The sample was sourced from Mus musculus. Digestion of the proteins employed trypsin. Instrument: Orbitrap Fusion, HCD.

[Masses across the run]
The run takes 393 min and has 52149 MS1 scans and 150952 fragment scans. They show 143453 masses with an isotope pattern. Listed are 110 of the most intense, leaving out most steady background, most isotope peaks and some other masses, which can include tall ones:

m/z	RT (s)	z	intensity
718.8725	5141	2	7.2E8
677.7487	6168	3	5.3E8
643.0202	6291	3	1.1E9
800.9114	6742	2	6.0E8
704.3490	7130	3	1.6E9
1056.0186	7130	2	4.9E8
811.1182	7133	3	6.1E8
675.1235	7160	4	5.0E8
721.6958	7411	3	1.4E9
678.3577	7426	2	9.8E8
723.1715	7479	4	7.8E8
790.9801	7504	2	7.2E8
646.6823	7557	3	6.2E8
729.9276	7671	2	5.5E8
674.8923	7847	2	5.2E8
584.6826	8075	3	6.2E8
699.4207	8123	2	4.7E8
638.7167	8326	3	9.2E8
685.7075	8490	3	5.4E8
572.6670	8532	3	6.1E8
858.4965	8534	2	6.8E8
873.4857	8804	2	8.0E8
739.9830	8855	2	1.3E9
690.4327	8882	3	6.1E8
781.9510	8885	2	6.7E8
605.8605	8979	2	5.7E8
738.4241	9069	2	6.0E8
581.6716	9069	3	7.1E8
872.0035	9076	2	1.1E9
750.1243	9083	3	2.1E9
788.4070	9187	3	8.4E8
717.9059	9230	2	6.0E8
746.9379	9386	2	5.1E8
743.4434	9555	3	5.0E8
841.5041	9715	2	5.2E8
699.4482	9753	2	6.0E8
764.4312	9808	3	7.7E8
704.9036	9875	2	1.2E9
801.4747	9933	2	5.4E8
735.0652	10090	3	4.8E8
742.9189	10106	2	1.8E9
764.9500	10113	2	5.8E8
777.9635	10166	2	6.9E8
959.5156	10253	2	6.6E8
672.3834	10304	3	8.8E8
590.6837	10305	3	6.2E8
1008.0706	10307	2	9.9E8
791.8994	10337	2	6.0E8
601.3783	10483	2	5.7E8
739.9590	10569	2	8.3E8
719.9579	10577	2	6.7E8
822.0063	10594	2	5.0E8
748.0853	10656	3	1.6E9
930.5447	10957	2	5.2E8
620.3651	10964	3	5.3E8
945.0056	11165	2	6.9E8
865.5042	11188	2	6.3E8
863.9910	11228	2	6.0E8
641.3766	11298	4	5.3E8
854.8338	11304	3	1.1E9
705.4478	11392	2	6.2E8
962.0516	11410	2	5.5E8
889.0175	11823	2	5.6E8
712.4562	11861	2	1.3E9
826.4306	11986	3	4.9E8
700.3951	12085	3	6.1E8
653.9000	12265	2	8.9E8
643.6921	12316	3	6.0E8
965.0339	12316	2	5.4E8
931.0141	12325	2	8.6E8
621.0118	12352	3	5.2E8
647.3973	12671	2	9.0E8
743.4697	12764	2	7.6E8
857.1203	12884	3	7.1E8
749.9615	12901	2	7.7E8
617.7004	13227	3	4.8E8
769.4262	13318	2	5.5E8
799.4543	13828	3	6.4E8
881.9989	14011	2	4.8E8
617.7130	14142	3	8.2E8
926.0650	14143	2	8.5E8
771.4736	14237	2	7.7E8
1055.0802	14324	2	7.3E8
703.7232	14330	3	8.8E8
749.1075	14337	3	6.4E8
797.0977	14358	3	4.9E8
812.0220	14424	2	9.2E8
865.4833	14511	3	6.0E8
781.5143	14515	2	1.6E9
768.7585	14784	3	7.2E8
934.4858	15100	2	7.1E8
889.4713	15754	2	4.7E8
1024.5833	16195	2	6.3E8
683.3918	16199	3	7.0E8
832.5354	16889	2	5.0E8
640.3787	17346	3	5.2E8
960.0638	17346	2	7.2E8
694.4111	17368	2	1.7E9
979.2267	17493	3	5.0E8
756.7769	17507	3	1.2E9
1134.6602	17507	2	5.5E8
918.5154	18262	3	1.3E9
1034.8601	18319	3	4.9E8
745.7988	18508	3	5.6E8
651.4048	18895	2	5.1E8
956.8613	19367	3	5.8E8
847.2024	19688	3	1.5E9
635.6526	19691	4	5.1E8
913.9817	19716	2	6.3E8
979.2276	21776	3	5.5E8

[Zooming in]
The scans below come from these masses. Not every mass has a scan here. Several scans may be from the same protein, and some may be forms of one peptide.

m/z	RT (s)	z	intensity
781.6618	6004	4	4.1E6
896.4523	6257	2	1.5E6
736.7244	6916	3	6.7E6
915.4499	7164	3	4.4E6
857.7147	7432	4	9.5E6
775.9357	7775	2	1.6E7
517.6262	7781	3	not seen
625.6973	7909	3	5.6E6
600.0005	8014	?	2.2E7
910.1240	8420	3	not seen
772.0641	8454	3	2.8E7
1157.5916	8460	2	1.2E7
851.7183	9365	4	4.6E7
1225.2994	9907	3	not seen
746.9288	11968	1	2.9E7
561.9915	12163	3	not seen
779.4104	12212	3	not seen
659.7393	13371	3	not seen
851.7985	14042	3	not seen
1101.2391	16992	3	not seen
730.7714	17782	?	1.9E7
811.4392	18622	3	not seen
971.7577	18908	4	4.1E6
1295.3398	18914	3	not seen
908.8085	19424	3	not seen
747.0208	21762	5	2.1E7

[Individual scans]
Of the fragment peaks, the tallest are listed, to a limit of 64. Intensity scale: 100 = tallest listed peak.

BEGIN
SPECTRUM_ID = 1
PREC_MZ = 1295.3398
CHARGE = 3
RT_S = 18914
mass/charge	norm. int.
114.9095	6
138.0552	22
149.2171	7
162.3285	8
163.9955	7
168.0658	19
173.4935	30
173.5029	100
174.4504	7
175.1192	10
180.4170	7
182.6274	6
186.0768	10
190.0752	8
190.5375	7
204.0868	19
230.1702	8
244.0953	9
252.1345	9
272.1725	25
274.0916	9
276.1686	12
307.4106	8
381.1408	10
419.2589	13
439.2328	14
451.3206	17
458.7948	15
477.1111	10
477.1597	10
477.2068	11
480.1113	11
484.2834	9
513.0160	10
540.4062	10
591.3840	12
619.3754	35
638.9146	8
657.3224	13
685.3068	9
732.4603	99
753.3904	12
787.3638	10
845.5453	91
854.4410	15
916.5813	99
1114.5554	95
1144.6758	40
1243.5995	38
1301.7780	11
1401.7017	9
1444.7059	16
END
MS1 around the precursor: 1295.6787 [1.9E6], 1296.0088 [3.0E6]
Interpreted peaks: 175.1192 [y1 +R], 276.1686 [y2 +T], 439.2328 [y3 +Y], 753.3904 [y6 +SNI], 854.4410 [y7 +T], 1114.5554 [y9 +PY], 1243.5995 [y10 +E], 419.2589 [b1 +(tmtpro)-N], 619.3754 [b3 +SL], 732.4603 [b4 +L], 845.5453 [b5 +I], 916.5813 [b6 +A], 1144.6758 [b8 +PM], 591.3840 [a3], 244.0953 [int. NE]
Peptide matches:
1. (tmtpro)-NSLLIAPMPTASTAQILGNNESIEPYTSNIYTR	90%

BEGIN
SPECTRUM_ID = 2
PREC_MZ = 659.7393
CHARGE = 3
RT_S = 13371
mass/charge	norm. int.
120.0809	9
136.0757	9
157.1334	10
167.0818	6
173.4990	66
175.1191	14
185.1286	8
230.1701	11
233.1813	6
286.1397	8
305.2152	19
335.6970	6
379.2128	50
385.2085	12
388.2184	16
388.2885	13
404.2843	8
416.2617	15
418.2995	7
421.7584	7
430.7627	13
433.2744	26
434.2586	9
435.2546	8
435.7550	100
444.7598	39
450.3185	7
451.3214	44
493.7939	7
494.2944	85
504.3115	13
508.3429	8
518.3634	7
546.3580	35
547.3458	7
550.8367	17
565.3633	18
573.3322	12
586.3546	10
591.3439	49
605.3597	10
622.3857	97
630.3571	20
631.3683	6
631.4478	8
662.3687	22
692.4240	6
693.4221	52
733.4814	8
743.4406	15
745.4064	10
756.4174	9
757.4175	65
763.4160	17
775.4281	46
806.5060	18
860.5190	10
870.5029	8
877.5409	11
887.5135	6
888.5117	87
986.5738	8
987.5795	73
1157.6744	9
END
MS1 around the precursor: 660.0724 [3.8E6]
Interpreted peaks: 451.3214 [y1 +K(tmtpro)], 565.3633 [y2 +N], 622.3857 [y3 +G], 693.4221 [y4 +A], 806.5060 [y5 +L], 877.5409 [y6 +A], 433.2744 [b1 +(tmtpro)-Q], 504.3115 [b2 +A], 591.3439 [b3 +S], 775.4281 [b5 +PS], 888.5117 [b6 +I], 987.5795 [b7 +V], 605.3597 [y3-NH3], 860.5190 [y6-NH3], 430.7627 [y6-NH3++], 573.3322 [b3-H2O], 757.4175 [b5-H2O], 870.5029 [b6-H2O], 157.1334 [int. IA-CO], 185.1286 [int. IA], 385.2085 [int. SPSI], 305.2152 [cleaved tag]
Peptide matches:
1. (tmtpro)-QASPSIVIALAGNK(tmtpro)	99%

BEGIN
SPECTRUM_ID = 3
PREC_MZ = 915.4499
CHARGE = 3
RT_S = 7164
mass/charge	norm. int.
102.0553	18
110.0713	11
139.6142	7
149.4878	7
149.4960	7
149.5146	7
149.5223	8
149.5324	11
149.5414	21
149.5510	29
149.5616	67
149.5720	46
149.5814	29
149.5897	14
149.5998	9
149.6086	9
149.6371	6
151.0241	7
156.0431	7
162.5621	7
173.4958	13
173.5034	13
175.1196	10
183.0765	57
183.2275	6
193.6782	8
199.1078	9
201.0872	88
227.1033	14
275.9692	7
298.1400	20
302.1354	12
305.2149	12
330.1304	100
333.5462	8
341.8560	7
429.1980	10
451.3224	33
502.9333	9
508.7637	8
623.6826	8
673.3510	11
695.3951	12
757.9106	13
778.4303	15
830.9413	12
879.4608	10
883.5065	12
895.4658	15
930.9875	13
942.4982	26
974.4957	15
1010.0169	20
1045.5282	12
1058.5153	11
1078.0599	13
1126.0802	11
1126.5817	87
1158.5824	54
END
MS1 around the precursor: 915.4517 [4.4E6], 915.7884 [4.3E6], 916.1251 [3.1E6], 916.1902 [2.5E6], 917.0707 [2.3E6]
Interpreted peaks: 451.3224 [y1 +K(tmtpro)], 695.3951 [y3 +ED], 830.9413 [y8++], 895.4658 [y9++ +E], 930.9875 [y10++ +A], 974.4957 [y11++ +S], 1010.0169 [y12++ +A], 1045.5282 [y13++ +A], 1158.5824 [y15++ +PE], 201.0872 [b2 +(ac)-SA], 330.1304 [b3 +E], 429.1980 [b4 +V], 778.4303 [y4-CH4SO], 757.9106 [y7-NH3++], 942.4982 [y11-CH4SO++], 1126.5817 [y15-CH4SO++], 183.0765 [b2-H2O], 102.0553 [a1], 302.1354 [a3], 199.1078 [int. PE-CO], 227.1033 [int. PE], 298.1400 [int. PEA], 305.2149 [cleaved tag]
Peptide matches:
1. (ac)-SAEVPEAASAEEQK(tmtpro)EM(ox)EDK(tmtpro)	99%

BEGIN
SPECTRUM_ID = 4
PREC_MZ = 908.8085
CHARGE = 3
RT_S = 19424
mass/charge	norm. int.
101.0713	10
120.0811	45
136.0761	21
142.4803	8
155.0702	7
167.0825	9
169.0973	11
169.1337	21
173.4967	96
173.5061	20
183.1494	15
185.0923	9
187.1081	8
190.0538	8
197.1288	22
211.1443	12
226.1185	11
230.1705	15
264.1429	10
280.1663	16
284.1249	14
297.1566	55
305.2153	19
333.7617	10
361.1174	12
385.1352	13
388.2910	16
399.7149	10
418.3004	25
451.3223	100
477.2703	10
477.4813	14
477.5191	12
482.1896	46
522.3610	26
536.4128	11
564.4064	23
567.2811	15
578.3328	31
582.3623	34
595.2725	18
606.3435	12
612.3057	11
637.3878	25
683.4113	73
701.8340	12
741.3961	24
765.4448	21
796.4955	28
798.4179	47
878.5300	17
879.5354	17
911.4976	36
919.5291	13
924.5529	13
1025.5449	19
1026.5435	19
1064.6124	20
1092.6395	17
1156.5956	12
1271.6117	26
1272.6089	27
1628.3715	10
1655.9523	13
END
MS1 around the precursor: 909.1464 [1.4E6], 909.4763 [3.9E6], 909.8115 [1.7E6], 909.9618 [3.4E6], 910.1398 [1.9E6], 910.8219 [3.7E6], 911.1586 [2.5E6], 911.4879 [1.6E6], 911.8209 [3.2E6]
Interpreted peaks: 451.3223 [y1 +K(tmtpro)], 582.3623 [y2 +M], 683.4113 [y3 +T], 796.4955 [y4 +I], 924.5529 [y5 +Q], 1092.6395 [y7 +PA], 418.3004 [b1 +(tmtpro)-L], 578.3328 [b2 +C(cam)], 741.3961 [b3 +Y], 798.4179 [b4 +G], 911.4976 [b5 +L], 1025.5449 [b6 +N], 1156.5956 [b7 +M], 1271.6117 [b8 +D], 284.1249 [int. DPA], 297.1566 [int. PAQ], 361.1174 [int. NMD], 101.0713 [immonium Q], 120.0811 [immonium F], 136.0761 [immonium Y], 305.2153 [cleaved tag], 1026.5435 [b6 isotope], 1272.6089 [b8 isotope]
Peptide matches:
1. (tmtpro)-LC(cam)YGLNMDFVDPAQITMK(tmtpro)	99%

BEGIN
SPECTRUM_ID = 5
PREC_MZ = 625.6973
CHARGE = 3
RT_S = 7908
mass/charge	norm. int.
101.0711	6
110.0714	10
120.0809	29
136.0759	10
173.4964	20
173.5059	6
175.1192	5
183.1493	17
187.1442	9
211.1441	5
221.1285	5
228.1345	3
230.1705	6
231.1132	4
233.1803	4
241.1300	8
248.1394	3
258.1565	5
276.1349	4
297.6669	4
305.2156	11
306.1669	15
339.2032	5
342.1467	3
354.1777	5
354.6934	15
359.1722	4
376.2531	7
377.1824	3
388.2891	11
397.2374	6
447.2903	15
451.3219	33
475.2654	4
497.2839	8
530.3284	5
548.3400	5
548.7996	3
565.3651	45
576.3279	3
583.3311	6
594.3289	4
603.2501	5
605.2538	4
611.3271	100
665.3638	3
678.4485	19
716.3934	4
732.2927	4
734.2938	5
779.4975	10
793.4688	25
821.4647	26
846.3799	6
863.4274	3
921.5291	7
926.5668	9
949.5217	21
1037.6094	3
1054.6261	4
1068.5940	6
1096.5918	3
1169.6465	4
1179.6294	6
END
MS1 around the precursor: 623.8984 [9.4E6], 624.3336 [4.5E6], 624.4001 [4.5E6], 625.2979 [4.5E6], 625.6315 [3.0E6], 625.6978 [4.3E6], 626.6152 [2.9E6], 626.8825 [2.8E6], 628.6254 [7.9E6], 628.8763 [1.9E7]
Interpreted peaks: 451.3219 [y1 +K(tmtpro)], 565.3651 [y2 +N], 678.4485 [y3 +L], 779.4975 [y4 +T], 926.5668 [y5 +F], 1054.6261 [y6 +Q], 258.1565 [b2 +TR], 497.2839 [b5 +PAA], 611.3271 [b6 +N], 306.1669 [b6++], 354.6934 [b7++ +P], 821.4647 [b8 +I], 949.5217 [b9 +Q], 475.2654 [b9++], 1096.5918 [b10 +F], 548.7996 [b10++], 548.3400 [y2-NH3], 241.1300 [b2-NH3], 1179.6294 [b11-H2O], 583.3311 [a6], 793.4688 [a8], 921.5291 [a9], 1068.5940 [a10], 183.1493 [int. PI-CO], 211.1441 [int. PI], 228.1345 [int. LN], 248.1394 [int. QF-CO], 276.1349 [int. QF], 339.2032 [int. PIQ], 354.1777 [int. PAAN], 359.1722 [int. QFT-H2O], 377.1824 [int. QFT], 101.0711 [immonium Q], 120.0809 [immonium F], 305.2156 [cleaved tag]
Peptide matches:
1. TRPAANPIQFTLNK(tmtpro)	99%

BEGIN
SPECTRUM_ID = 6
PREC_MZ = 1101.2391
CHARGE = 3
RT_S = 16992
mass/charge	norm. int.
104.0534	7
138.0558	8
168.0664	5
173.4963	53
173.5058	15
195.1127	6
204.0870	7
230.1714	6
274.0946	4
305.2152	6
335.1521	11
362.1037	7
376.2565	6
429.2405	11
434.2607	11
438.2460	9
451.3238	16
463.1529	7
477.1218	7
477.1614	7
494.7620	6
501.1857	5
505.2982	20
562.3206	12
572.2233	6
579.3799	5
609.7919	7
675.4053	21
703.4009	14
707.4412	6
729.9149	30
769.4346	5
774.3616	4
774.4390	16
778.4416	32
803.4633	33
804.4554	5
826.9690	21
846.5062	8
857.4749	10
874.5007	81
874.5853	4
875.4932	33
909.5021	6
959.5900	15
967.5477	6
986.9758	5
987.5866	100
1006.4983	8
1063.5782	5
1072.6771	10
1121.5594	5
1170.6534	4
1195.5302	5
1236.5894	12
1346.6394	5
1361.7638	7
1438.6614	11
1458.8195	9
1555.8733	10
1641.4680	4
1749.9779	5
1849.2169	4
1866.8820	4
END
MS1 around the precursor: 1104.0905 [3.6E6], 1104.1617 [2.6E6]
Interpreted peaks: 451.3238 [y1 +K(tmtpro)], 579.3799 [y2 +Q], 707.4412 [y3 +Q], 909.5021 [y5 +SD], 1361.7638 [y9], 1458.8195 [y10 +P], 729.9149 [y10++], 1555.8733 [y11 +P], 778.4416 [y11++], 826.9690 [y12++ +P], 1749.9779 [y13 +P], 967.5477 [y15++ +AL], 376.2565 [b1 +(tmtpro)-A], 505.2982 [b2 +E], 703.4009 [b4 +PT], 774.4390 [b5 +A], 875.4932 [b6 +T], 1121.5594 [b8 +MD], 1236.5894 [b9 +D], 1438.6614 [b11 +MA], 804.4554 [y4-H2O], 769.4346 [y11-H2O++], 857.4749 [b6-H2O], 675.4053 [a4], 362.1037 [int. MDD], 429.2405 [int. LLSD], 463.1529 [int. TMDD], 104.0534 [immonium M], 305.2152 [cleaved tag]
Peptide matches:
1. (tmtpro)-AEPTATMDDMALPPPPPELLSDQQK(tmtpro) via the M+1 peak	99%

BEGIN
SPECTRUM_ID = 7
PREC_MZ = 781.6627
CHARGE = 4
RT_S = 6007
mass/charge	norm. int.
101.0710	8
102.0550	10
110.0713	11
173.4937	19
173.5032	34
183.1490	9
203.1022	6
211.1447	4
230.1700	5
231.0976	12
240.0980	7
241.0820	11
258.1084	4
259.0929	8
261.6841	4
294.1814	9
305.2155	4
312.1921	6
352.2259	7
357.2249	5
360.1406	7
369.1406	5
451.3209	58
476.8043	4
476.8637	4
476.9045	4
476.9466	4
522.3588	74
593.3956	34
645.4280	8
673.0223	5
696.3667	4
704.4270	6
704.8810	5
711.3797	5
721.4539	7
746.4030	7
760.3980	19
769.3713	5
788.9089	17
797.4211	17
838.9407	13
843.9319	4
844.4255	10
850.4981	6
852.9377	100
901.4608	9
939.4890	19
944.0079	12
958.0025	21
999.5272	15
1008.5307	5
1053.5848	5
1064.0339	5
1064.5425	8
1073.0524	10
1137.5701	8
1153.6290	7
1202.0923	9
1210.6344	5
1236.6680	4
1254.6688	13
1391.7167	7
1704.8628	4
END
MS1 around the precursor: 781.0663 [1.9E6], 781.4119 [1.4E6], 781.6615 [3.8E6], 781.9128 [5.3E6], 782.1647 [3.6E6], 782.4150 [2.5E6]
Interpreted peaks: 451.3209 [y1 +K(tmtpro)], 522.3588 [y2 +A], 261.6841 [y2++], 593.3956 [y3 +A], 721.4539 [y4 +Q], 850.4981 [y5 +E], 357.2249 [b3 +VTR], 711.3797 [b6 +PQE], 939.4890 [b8 +LD], 1153.6290 [b10 +LT], 1254.6688 [b11 +T], 1391.7167 [b12 +H], 696.3667 [b12++], 760.3980 [b13++ +Q], 788.9089 [b14++ +G], 1704.8628 [b15 +Q], 852.9377 [b15++], 901.4608 [b16++ +P], 958.0025 [b17++ +I], 1008.5307 [b18++ +T], 1073.0524 [b19++ +E], 1137.5701 [b20++ +E], 1202.0923 [b21++ +E], 844.4255 [b22+++ +Q], 704.4270 [y4-NH3], 1236.6680 [b11-H2O], 843.9319 [b15-H2O++], 999.5272 [b18-H2O++], 1064.5425 [b19-NH3++], 183.1490 [int. PI-CO], 203.1022 [int. TT], 211.1447 [int. PI], 231.0976 [int. TE], 240.0980 [int. QE-H2O], 241.0820 [int. EE-H2O], 258.1084 [int. QE], 259.0929 [int. EE], 294.1814 [int. PIT-H2O], 312.1921 [int. PIT], 360.1406 [int. TEE], 101.0710 [immonium Q], 102.0550 [immonium E], 110.0713 [immonium H], 305.2155 [cleaved tag]
Peptide matches:
1. VTRPQELDLTTHQGQPITEEEQAAK(tmtpro)	99%

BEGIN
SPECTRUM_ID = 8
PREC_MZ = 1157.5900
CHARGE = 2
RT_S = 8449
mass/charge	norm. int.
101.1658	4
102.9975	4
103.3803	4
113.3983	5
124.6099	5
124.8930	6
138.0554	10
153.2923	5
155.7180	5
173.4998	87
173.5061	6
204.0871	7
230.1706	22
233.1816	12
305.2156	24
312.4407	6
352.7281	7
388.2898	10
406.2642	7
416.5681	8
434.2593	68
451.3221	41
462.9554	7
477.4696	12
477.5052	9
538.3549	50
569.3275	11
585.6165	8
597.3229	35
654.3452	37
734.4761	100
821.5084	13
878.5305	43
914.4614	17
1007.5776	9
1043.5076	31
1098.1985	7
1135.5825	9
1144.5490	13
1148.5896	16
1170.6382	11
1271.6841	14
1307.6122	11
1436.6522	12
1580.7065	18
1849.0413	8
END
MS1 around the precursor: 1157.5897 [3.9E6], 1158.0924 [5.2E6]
Interpreted peaks: 451.3221 [y1 +K(tmtpro)], 538.3549 [y2 +S], 734.4761 [y4 +PV], 821.5084 [y5 +S], 878.5305 [y6 +G], 1007.5776 [y7 +E], 1170.6382 [y8 +Y], 1271.6841 [y9 +T], 434.2593 [b1 +(tmtpro)-E], 597.3229 [b2 +Y], 654.3452 [b3 +G], 914.4614 [b5 +PY], 1043.5076 [b6 +E], 1144.5490 [b7 +T], 1307.6122 [b8 +Y], 1436.6522 [b9 +E], 1580.7065 [b11 +GS], 406.2642 [a1], 569.3275 [a2], 1148.5896 [parent-H2O++], 305.2156 [cleaved tag]
Peptide matches:
1. (tmtpro)-EYGPYETYEGSPVSK(tmtpro)	99%

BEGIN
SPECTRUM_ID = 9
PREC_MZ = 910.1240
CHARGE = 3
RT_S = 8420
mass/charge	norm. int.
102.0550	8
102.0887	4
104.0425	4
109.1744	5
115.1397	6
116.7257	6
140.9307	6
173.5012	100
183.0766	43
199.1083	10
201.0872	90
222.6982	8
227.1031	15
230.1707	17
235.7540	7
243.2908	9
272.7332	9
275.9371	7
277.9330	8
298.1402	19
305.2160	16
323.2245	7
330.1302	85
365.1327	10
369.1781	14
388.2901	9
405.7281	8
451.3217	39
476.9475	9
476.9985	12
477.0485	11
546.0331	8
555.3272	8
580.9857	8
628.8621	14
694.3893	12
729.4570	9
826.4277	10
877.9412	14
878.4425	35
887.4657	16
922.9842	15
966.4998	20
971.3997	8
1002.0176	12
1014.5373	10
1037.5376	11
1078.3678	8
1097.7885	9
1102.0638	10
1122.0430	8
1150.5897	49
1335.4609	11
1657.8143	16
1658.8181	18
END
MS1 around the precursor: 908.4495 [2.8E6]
Compared with scan 3, this peptide measures about 15.98 Da lighter. The peaks in common include scan 3's b2, b3 and y1. Moved by the same mass, divided by the ion's charge: that scan's y9++ to 887.4657, y10++ to 922.9842, y11++ to 966.4998, y12++ to 1002.0176, y13++ to 1037.5376.
Interpreted peaks: 451.3217 [y1 +K(tmtpro)], 826.4277 [y4 +MED], 694.3893 [y6++ +K(tmtpro)E], 887.4657 [y9++ +EEQ], 922.9842 [y10++ +A], 966.4998 [y11++ +S], 1002.0176 [y12++ +A], 1037.5376 [y13++ +A], 1102.0638 [y14++ +E], 1150.5897 [y15++ +P], 201.0872 [b2 +(ac)-SA], 330.1302 [b3 +E], 183.0766 [b2-H2O], 878.4425 [b14-H2O++], 102.0550 [a1], 199.1083 [int. PE-CO], 227.1031 [int. PE], 298.1402 [int. PEA], 369.1781 [int. PEAA], 305.2160 [cleaved tag]
Peptide matches:
1. (ac)-SAEVPEAASAEEQK(tmtpro)EMEDK(tmtpro)	99%

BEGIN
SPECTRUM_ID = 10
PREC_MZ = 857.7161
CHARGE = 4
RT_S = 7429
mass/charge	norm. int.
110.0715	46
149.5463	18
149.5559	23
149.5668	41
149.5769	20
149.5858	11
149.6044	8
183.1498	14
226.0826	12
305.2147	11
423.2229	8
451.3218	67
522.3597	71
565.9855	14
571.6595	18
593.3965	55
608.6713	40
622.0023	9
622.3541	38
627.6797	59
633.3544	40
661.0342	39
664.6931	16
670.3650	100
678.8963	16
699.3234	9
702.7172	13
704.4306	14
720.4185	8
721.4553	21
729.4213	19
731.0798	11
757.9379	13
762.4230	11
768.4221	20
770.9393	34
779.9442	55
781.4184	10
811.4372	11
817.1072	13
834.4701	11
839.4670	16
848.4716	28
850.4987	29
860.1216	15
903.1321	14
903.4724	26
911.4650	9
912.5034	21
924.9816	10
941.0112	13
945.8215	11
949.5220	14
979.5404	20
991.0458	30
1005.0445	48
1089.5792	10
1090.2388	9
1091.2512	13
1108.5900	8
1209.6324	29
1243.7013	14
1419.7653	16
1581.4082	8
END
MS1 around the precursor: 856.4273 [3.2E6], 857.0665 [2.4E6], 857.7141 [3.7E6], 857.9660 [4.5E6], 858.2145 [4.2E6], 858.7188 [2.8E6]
Relative to scan 7, this peptide measures about 304.21 Da heavier. Recurring here: that scan's y1, y2, y3, y4 and y5. Moved by the same mass, divided by the ion's charge: that scan's b8 to 1243.7013, b12++ to 848.4716, b13++ to 912.5034, b14++ to 941.0112, b15++ to 1005.0445.
Interpreted peaks: 451.3218 [y1 +K(tmtpro)], 522.3597 [y2 +A], 593.3965 [y3 +A], 721.4553 [y4 +Q], 850.4987 [y5 +E], 979.5404 [y6 +E], 1108.5900 [y7 +E], 1209.6324 [y8 +T], 1419.7653 [y10 +PI], 1243.7013 [b8], 622.3541 [b8++], 678.8963 [b9++ +L], 729.4213 [b10++ +T], 779.9442 [b11++ +T], 848.4716 [b12++ +H], 565.9855 [b12+++], 912.5034 [b13++ +Q], 608.6713 [b13+++], 941.0112 [b14++ +G], 627.6797 [b14+++], 1005.0445 [b15++ +Q], 670.3650 [b15+++], 702.7172 [b16+++ +P], 817.1072 [b19+++ +ITE], 860.1216 [b20+++ +E], 903.1321 [b21+++ +E], 945.8215 [b22+++ +Q], 704.4306 [y4-NH3], 720.4185 [b10-H2O++], 770.9393 [b11-H2O++], 839.4670 [b12-H2O++], 699.3234 [int. PITEEE], 110.0715 [immonium H], 305.2147 [cleaved tag], 903.4724 [b21+++ isotope]
Peptide matches:
1. (tmtpro)-VTRPQELDLTTHQGQPITEEEQAAK(tmtpro)	99%

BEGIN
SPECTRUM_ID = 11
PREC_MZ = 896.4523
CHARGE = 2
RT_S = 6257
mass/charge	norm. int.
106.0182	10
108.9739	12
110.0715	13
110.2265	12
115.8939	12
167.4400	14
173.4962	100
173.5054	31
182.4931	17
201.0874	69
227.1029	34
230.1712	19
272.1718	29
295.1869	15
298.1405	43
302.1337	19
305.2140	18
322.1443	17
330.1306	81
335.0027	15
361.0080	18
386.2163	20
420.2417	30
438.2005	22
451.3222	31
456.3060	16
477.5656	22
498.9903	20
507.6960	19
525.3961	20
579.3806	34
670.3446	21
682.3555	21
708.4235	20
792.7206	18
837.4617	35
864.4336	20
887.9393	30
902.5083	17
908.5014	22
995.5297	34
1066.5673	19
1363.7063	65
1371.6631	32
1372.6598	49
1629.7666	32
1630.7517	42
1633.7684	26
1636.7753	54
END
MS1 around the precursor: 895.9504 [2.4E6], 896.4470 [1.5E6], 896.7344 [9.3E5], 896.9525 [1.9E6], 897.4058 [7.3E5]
Compared with scan 9, the neutral mass is about 936.46 Da lighter. Recurring here: scan 9's b2, b3 and y1. Moved by the same mass, divided by the ion's charge: scan 9's y15++ to 682.3555 (y10++ here).
Interpreted peaks: 451.3222 [y1 +K(tmtpro)], 579.3806 [y2 +Q], 708.4235 [y3 +E], 837.4617 [y4 +E], 908.5014 [y5 +A], 995.5297 [y6 +S], 1066.5673 [y7 +A], 1363.7063 [y10 +PEA], 682.3555 [y10++], 201.0874 [b2 +(ac)-SA], 330.1306 [b3 +E], 302.1337 [a3], 887.9393 [parent-NH3++], 298.1405 [int. PEA], 305.2140 [cleaved tag]
Peptide matches:
1. (ac)-SAEVPEAASAEEQK(tmtpro)	99%

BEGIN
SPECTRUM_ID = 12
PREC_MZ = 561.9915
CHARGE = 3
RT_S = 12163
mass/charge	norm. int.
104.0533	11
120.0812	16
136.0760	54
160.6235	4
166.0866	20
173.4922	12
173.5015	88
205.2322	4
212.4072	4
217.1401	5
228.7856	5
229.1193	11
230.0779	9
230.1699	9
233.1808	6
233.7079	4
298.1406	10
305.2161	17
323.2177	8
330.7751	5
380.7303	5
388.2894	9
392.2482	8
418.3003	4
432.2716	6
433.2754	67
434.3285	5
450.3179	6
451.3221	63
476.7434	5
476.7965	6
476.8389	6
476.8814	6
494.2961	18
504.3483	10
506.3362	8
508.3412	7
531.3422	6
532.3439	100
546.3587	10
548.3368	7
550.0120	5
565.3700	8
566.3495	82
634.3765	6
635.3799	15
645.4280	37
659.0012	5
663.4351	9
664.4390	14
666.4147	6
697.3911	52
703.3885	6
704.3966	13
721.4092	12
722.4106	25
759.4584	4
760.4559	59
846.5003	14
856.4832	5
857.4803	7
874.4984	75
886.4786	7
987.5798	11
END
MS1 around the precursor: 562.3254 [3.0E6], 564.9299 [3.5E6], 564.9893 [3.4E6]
Interpreted peaks: 451.3221 [y1 +K(tmtpro)], 566.3495 [y2 +D], 697.3911 [y3 +M], 433.2754 [b1 +(tmtpro)-Q], 532.3439 [b2 +V], 645.4280 [b3 +L], 760.4559 [b4 +D], 874.4984 [b5 +N], 987.5798 [b6 +L], 548.3368 [y2-H2O], 856.4832 [b5-H2O], 857.4803 [b5-NH3], 504.3483 [a2], 846.5003 [a5], 229.1193 [int. LD], 230.0779 [int. DN], 104.0533 [immonium M], 305.2161 [cleaved tag]
Peptide matches:
1. (tmtpro)-QVLDNLMDK(tmtpro)	99%

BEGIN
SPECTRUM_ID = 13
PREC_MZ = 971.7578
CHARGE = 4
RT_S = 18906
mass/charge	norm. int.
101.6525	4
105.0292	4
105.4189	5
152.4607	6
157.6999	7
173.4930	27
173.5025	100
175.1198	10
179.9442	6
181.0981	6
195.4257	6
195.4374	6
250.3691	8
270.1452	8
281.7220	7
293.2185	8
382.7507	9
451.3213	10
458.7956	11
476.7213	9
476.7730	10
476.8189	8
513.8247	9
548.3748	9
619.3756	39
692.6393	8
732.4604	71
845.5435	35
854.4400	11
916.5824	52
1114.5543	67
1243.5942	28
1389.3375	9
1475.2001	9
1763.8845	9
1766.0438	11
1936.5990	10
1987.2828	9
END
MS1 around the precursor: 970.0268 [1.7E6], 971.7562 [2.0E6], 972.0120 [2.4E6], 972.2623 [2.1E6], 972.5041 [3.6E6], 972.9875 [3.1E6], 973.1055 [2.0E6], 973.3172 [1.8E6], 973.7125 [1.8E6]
The same neutral mass as scan 1, at another charge and at about the same time. Shared peaks include scan 1's b3, b4, b5, b6, y1, y7, y9 and y10.
Interpreted peaks: 175.1198 [y1 +R], 854.4400 [y7], 1114.5543 [y9 +PY], 1243.5942 [y10 +E], 619.3756 [b3 +(tmtpro)-NSL], 732.4604 [b4 +L], 845.5435 [b5 +I], 916.5824 [b6 +A], 270.1452 [int. PTA]
Peptide matches:
1. (tmtpro)-NSLLIAPMPTASTAQILGNNESIEPYTSNIYTR	90%

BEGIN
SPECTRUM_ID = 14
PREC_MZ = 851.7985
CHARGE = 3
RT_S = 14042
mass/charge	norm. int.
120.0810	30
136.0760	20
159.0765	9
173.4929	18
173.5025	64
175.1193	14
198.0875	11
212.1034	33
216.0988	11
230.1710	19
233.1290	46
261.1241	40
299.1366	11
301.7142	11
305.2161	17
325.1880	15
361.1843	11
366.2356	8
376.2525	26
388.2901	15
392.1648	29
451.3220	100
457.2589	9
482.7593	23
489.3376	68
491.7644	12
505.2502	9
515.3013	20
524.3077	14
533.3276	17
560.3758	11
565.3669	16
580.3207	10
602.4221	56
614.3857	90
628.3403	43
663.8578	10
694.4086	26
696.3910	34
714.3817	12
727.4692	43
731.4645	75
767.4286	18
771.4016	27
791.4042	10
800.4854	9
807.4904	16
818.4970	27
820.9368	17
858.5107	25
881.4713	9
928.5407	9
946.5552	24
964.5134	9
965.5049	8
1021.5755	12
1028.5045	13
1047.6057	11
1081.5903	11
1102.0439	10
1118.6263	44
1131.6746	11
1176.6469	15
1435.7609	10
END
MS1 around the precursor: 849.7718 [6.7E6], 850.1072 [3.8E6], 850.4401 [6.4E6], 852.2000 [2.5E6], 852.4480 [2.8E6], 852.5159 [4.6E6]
Interpreted peaks: 451.3220 [y1 +K(tmtpro)], 614.3857 [y2 +Y], 727.4692 [y3 +L], 858.5107 [y4 +M], 1021.5755 [y5 +Y], 1118.6263 [y6 +P], 376.2525 [b1 +(tmtpro)-A], 489.3376 [b2 +I], 602.4221 [b3 +I], 731.4645 [b4 +E], 818.4970 [b5 +S], 946.5552 [b6 +Q], 1047.6057 [b7 +T], 1176.6469 [b8 +E], 1435.7609 [b11 +TGT], 800.4854 [b5-H2O], 928.5407 [b6-H2O], 159.0765 [int. TG], 198.0875 [int. SQ-H2O], 216.0988 [int. SQ], 233.1290 [int. PY-CO], 261.1241 [int. PY], 392.1648 [int. PYM], 505.2502 [int. PYML], 136.0760 [immonium Y], 305.2161 [cleaved tag]
Peptide matches:
1. (tmtpro)-AIIESQTETGTPYMLYK(tmtpro)	99%

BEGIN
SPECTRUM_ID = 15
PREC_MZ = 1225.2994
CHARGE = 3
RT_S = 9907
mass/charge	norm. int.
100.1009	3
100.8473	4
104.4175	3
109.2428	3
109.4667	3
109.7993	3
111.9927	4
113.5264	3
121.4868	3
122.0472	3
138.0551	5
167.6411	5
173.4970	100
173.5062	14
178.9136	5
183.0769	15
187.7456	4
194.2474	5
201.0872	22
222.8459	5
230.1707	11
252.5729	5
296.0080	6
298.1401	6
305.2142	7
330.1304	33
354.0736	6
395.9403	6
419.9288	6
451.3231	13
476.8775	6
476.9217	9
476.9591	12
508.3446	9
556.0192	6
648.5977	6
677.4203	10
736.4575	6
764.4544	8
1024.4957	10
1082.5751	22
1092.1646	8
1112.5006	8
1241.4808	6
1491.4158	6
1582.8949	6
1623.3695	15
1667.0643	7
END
Compared with scan 9, this peptide measures about 945.53 Da heavier. The peaks in common include scan 9's b2, b3 and y1. Moved by the same mass, divided by the ion's charge: that scan's y15++ to 1623.3695 (y21++ here).
Interpreted peaks: 451.3231 [y1 +K(tmtpro)], 677.4203 [y3 +PE], 764.4544 [y4 +S], 1623.3695 [y21++], 201.0872 [b2 +(ac)-SA], 330.1304 [b3 +E], 183.0769 [b2-H2O], 298.1401 [int. PEA], 305.2142 [cleaved tag]
Peptide matches:
1. (ac)-SAEVPEAASAEEQK(tmtpro)EMEDK(tmtpro)VTSPEK(tmtpro)	90%

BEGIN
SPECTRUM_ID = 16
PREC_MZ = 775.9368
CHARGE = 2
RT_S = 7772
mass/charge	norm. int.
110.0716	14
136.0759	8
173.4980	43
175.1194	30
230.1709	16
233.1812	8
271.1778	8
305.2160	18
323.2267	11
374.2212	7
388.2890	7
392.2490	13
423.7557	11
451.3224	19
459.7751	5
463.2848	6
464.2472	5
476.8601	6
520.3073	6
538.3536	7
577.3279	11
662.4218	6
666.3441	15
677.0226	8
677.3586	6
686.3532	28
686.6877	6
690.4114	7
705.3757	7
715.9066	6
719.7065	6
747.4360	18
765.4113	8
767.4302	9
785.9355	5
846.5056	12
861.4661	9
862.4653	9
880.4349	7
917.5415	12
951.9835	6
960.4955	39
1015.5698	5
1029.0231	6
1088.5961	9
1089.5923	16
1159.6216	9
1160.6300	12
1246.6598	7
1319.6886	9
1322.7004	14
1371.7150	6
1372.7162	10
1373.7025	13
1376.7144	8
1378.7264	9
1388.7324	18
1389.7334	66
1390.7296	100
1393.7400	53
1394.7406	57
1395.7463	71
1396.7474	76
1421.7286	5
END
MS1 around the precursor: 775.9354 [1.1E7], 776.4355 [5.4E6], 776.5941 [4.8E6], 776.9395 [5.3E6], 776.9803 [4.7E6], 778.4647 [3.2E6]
Interpreted peaks: 175.1194 [y1 +R], 705.3757 [y6], 861.4661 [y8 +GV], 1088.5961 [y11 +GGI], 1159.6216 [y12 +A], 392.2490 [b1 +(tmtpro)-S], 463.2848 [b2 +A], 520.3073 [b3 +G], 577.3279 [b4 +G], 690.4114 [b5 +I], 747.4360 [b6 +G], 846.5056 [b7 +V], 917.5415 [b8 +A], 271.1778 [y2-NH3], 662.4218 [a5], 767.4302 [parent-NH3++], 305.2160 [cleaved tag], 862.4653 [y8 isotope], 1160.6300 [y12 isotope]
Peptide matches:
1. (tmtpro)-SAGGIGVAVSC(cam)IR	99%

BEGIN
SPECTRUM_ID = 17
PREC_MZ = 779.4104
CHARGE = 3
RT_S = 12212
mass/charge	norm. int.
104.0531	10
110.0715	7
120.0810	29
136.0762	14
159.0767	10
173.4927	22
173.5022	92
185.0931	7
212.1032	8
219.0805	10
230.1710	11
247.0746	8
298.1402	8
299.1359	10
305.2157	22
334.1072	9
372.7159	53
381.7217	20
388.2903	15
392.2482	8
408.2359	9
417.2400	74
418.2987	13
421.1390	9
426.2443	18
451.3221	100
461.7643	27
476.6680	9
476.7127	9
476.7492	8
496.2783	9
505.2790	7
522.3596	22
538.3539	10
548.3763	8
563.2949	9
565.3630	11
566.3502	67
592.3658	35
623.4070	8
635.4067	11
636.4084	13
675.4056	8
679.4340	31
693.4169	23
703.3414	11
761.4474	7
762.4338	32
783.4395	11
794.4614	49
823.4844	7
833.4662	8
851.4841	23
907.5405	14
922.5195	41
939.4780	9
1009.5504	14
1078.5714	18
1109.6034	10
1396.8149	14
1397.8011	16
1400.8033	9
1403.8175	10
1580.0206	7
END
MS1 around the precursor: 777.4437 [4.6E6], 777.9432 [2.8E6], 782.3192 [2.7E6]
Interpreted peaks: 451.3221 [y1 +K(tmtpro)], 566.3502 [y2 +D], 679.4340 [y3 +I], 794.4614 [y4 +D], 907.5405 [y5 +L], 1109.6034 [y7 +DS], 392.2482 [b1 +(tmtpro)-S], 592.3658 [b3 +SI], 693.4169 [b4 +T], 851.4841 [b6 +SA], 922.5195 [b7 +A], 1009.5504 [b8 +S], 675.4056 [b4-H2O], 762.4338 [b5-H2O], 833.4662 [b6-H2O], 1078.5714 [b9-H2O], 823.4844 [a6], 159.0767 [int. SA], 219.0805 [int. SM], 247.0746 [int. MD], 334.1072 [int. SMD], 421.1390 [int. SSMD], 104.0531 [immonium M], 305.2157 [cleaved tag]
Peptide matches:
1. (tmtpro)-SSITSAASSMDSLDIDK(tmtpro)	99%

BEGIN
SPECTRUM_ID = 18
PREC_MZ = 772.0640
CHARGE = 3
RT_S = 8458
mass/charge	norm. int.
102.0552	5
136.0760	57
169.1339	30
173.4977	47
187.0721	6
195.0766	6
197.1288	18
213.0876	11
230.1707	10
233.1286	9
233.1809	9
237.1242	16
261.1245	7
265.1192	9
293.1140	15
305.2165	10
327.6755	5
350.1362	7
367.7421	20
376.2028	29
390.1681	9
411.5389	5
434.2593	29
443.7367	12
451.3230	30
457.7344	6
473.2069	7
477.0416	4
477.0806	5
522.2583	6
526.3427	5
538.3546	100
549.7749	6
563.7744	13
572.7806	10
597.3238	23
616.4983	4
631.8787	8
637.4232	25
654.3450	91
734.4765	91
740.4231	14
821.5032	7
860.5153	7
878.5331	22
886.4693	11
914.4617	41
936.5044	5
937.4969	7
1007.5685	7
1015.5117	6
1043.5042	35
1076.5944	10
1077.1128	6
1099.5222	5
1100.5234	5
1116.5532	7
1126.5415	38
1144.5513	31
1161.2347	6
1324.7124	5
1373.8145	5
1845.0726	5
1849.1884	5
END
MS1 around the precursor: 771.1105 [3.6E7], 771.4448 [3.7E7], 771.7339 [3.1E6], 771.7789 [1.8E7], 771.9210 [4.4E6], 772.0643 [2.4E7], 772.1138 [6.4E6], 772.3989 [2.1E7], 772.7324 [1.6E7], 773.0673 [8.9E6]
The same neutral mass as scan 8, at another charge and at about the same time. Shared peaks include that scan's b6, b7, y1, y2, y4, y5, y6 and y7.
Interpreted peaks: 451.3230 [y1 +K(tmtpro)], 538.3546 [y2 +S], 637.4232 [y3 +V], 734.4765 [y4 +P], 367.7421 [y4++], 821.5032 [y5 +S], 878.5331 [y6 +G], 1007.5685 [y7 +E], 434.2593 [b1 +(tmtpro)-E], 597.3238 [b2 +Y], 654.3450 [b3 +G], 914.4617 [b5 +PY], 1043.5042 [b6 +E], 1144.5513 [b7 +T], 860.5153 [y6-H2O], 1126.5415 [b7-H2O], 886.4693 [a5], 1015.5117 [a6], 1116.5532 [a7], 169.1339 [int. PV-CO], 187.0721 [int. EG], 197.1288 [int. PV], 233.1286 [int. PY-CO], 237.1242 [int. TY-CO], 261.1245 [int. PY], 265.1192 [int. TY], 293.1140 [int. YE], 350.1362 [int. YEG], 390.1681 [int. PYE], 102.0552 [immonium E], 136.0760 [immonium Y], 305.2165 [cleaved tag]
Peptide matches:
1. (tmtpro)-EYGPYETYEGSPVSK(tmtpro)	99%

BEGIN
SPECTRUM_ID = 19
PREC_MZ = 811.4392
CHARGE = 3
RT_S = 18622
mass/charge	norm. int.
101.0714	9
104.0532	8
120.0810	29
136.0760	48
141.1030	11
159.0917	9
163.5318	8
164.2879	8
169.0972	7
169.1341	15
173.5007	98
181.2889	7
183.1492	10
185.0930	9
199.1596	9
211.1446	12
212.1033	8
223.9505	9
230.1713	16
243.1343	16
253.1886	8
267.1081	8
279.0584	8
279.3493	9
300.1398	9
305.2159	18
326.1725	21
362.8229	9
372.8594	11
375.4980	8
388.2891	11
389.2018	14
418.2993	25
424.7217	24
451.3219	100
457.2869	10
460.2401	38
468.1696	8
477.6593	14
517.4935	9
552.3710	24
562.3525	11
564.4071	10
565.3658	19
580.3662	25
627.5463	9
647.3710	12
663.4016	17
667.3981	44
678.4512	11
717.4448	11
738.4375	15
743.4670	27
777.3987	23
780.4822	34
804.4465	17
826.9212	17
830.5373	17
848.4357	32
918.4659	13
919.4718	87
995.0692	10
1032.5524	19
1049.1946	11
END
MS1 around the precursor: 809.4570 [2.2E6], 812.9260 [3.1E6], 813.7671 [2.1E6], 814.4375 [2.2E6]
Interpreted peaks: 451.3219 [y1 +K(tmtpro)], 580.3662 [y2 +E], 667.3981 [y3 +S], 780.4822 [y4 +L], 777.3987 [b4], 848.4357 [b5 +A], 919.4718 [b6 +A], 1032.5524 [b7 +I], 562.3525 [y2-H2O], 136.0760 [immonium Y], 305.2159 [cleaved tag]
Peptide matches:
1. (tmtpro)-EDIDAAIETYNLLSEK(tmtpro)	99%

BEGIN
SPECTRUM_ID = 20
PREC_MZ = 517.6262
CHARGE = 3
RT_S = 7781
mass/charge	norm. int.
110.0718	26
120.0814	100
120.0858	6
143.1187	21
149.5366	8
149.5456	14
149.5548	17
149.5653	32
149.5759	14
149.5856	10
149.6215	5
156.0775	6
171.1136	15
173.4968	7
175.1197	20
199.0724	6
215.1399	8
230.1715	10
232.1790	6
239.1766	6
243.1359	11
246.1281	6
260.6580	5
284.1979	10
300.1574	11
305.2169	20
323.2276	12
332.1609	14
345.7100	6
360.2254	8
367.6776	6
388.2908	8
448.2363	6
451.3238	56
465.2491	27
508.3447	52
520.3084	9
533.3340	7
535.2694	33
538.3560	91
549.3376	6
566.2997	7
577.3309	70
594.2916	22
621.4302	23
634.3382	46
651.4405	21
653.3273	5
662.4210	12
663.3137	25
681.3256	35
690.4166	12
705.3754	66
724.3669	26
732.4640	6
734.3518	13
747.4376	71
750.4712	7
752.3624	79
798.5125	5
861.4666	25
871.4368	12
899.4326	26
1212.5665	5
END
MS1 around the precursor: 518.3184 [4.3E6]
The same neutral mass as scan 16, in a different charge state and at about the same time. Recurring here: that scan's b3, b4, b5, b6, y1, y6 and y8.
Interpreted peaks: 175.1197 [y1 +R], 448.2363 [y3 +C(cam)I], 535.2694 [y4 +S], 634.3382 [y5 +V], 705.3754 [y6 +A], 861.4666 [y8 +GV], 520.3084 [b3 +(tmtpro)-SAG], 577.3309 [b4 +G], 690.4166 [b5 +I], 747.4376 [b6 +G], 549.3376 [a4], 662.4210 [a5], 305.2169 [cleaved tag]
Peptide matches:
1. (tmtpro)-SAGGIGVAVSC(cam)IR	99%
Likely interfering peptide: (tmtpro)-C(cam)ESAFLSK(tmtpro)/3 at m/z 517.29, with 451.3238 [y1], 538.3560 [y2], 594.2916 [b2], 651.4405 [y3], 681.3256 [b3], 752.3624 [b4], 798.5125 [y4], 899.4326 [b5]

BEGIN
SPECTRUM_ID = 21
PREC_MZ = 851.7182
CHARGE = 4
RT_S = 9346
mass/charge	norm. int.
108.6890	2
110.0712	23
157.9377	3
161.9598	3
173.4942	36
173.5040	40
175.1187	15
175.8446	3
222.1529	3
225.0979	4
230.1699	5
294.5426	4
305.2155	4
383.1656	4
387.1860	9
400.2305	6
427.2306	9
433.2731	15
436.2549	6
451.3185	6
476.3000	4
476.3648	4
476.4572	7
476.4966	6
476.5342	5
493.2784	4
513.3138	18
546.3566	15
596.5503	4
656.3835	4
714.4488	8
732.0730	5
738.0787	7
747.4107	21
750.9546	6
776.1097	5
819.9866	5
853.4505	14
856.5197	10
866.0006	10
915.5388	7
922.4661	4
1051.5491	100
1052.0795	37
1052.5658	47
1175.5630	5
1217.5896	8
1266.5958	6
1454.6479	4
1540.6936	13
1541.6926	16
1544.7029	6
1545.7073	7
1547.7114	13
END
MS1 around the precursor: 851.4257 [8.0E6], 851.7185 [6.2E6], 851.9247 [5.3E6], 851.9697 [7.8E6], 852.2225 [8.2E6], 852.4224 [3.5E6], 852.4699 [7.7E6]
Interpreted peaks: 175.1187 [y1 +R], 400.2305 [y3 +PQ], 513.3138 [y4 +L], 853.4505 [y7 +PQD], 427.2306 [y7++], 1051.5491 [y9 +PT], 433.2731 [b1 +(tmtpro)-Q], 546.3566 [b2 +L], 714.4488 [b4 +PA], 856.5197 [b6 +AA], 750.9546 [b9++ +PDK(tmtpro)], 866.0006 [b11++ +TE], 915.5388 [b12++ +V], 1052.0795 [b15++ +TGD], 747.4107 [b16+++ +H], 387.1860 [int. EVTG], 110.0712 [immonium H], 305.2155 [cleaved tag]
Peptide matches:
1. (tmtpro)-QLPAAAPDK(tmtpro)TEVTGDHIPTPQDLPQR	99%

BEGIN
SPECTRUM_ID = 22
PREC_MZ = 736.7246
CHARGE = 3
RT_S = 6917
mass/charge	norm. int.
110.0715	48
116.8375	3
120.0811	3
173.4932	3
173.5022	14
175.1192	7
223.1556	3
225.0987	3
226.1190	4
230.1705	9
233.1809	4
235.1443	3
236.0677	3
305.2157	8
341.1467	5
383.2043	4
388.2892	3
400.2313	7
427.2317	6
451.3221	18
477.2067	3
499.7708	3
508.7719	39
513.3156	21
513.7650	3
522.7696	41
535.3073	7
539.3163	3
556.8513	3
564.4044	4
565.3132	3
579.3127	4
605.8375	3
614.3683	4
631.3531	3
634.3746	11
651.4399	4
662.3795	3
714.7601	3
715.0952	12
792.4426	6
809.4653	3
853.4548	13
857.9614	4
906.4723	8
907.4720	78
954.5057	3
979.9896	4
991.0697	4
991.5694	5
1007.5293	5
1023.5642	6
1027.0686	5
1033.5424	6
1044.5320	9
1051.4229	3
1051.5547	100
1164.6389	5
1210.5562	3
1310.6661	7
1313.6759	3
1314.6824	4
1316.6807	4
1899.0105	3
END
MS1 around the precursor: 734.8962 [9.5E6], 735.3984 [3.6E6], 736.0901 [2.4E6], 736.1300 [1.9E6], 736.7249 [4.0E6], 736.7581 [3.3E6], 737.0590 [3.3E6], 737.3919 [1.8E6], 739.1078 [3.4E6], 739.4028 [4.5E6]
Compared with scan 21, the neutral mass is about 1195.69 Da lighter. Shared peaks include that scan's y1, y3, y4, y7, y7++ and y9.
Interpreted peaks: 175.1192 [y1 +R], 400.2313 [y3 +PQ], 513.3156 [y4 +L], 853.4548 [y7 +PQD], 427.2317 [y7++], 954.5057 [y8 +T], 1051.5547 [y9 +P], 1164.6389 [y10 +I], 535.3073 [b2 +(tmtpro)-TE], 634.3746 [b3 +V], 792.4426 [b5 +TG], 907.4720 [b6 +D], 1044.5320 [b7 +H], 522.7696 [b7++], 579.3127 [b8++ +I], 383.2043 [y3-NH3], 1033.5424 [y9-H2O], 513.7650 [b7-H2O++], 226.1190 [int. PQ], 341.1467 [int. PQD], 110.0715 [immonium H], 305.2157 [cleaved tag]
Peptide matches:
1. (tmtpro)-TEVTGDHIPTPQDLPQR	99%

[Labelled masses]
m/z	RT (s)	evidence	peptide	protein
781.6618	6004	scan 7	VTRPQELDLTTHQGQPITEEEQAAK(tmtpro)	Raph1
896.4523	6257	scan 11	(ac)-SAEVPEAASAEEQK(tmtpro)	Arpp19
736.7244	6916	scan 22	(tmtpro)-TEVTGDHIPTPQDLPQR	Arpp19
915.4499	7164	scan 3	(ac)-SAEVPEAASAEEQK(tmtpro)EM(ox)EDK(tmtpro)	Arpp19
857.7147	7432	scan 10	(tmtpro)-VTRPQELDLTTHQGQPITEEEQAAK(tmtpro)	Raph1
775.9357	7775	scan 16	(tmtpro)-SAGGIGVAVSC(cam)IR	Rrm1
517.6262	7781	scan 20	(tmtpro)-SAGGIGVAVSC(cam)IR	Rrm1
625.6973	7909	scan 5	TRPAANPIQFTLNK(tmtpro)	Rrm1
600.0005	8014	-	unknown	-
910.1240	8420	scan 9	(ac)-SAEVPEAASAEEQK(tmtpro)EMEDK(tmtpro)	Arpp19
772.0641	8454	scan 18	(tmtpro)-EYGPYETYEGSPVSK(tmtpro)	Rrm1
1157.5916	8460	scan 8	(tmtpro)-EYGPYETYEGSPVSK(tmtpro)	Rrm1
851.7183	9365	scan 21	(tmtpro)-QLPAAAPDK(tmtpro)TEVTGDHIPTPQDLPQR	Arpp19
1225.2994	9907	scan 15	(ac)-SAEVPEAASAEEQK(tmtpro)EMEDK(tmtpro)VTSPEK(tmtpro)	Arpp19
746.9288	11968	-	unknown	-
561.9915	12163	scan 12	(tmtpro)-QVLDNLMDK(tmtpro)	Raph1
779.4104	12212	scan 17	(tmtpro)-SSITSAASSMDSLDIDK(tmtpro)	Raph1
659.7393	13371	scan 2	(tmtpro)-QASPSIVIALAGNK(tmtpro)	Rab5b
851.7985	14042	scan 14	(tmtpro)-AIIESQTETGTPYMLYK(tmtpro)	Rrm1
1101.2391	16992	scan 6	(tmtpro)-AEPTATMDDMALPPPPPELLSDQQK(tmtpro) via the M+1 peak	Raph1
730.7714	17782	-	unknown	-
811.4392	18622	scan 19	(tmtpro)-EDIDAAIETYNLLSEK(tmtpro)	Rrm1
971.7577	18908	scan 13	(tmtpro)-NSLLIAPMPTASTAQILGNNESIEPYTSNIYTR	Rrm1
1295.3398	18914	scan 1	(tmtpro)-NSLLIAPMPTASTAQILGNNESIEPYTSNIYTR	Rrm1
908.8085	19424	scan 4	(tmtpro)-LC(cam)YGLNMDFVDPAQITMK(tmtpro)	Rrm1
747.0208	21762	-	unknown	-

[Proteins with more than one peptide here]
- Scans 1, 4, 5, 8, 13, 14, 16, 18, 19 and 20: 7 peptides of Ribonucleoside-diphosphate reductase large subunit (Rrm1, P07742). These scans cover residues 25-42, 181-196, 244-256, 392-408, 549-563, 595-627 and 741-754 of its 792 residues.
- Scans 3, 9, 11, 15, 21 and 22: 5 peptides of cAMP-regulated phosphoprotein 19 (Arpp19, P56212). These scans cover residues 2-26 and 76-101 of its 112 residues.
- Scans 6, 7, 10, 12 and 17: 4 peptides of Ras association (RalGDS/AF-6) and pleckstrin homology domains 1 (Raph1, F2Z3U3). These scans cover residues 210-251, 296-304 and 1207-1231 of its 1266 residues.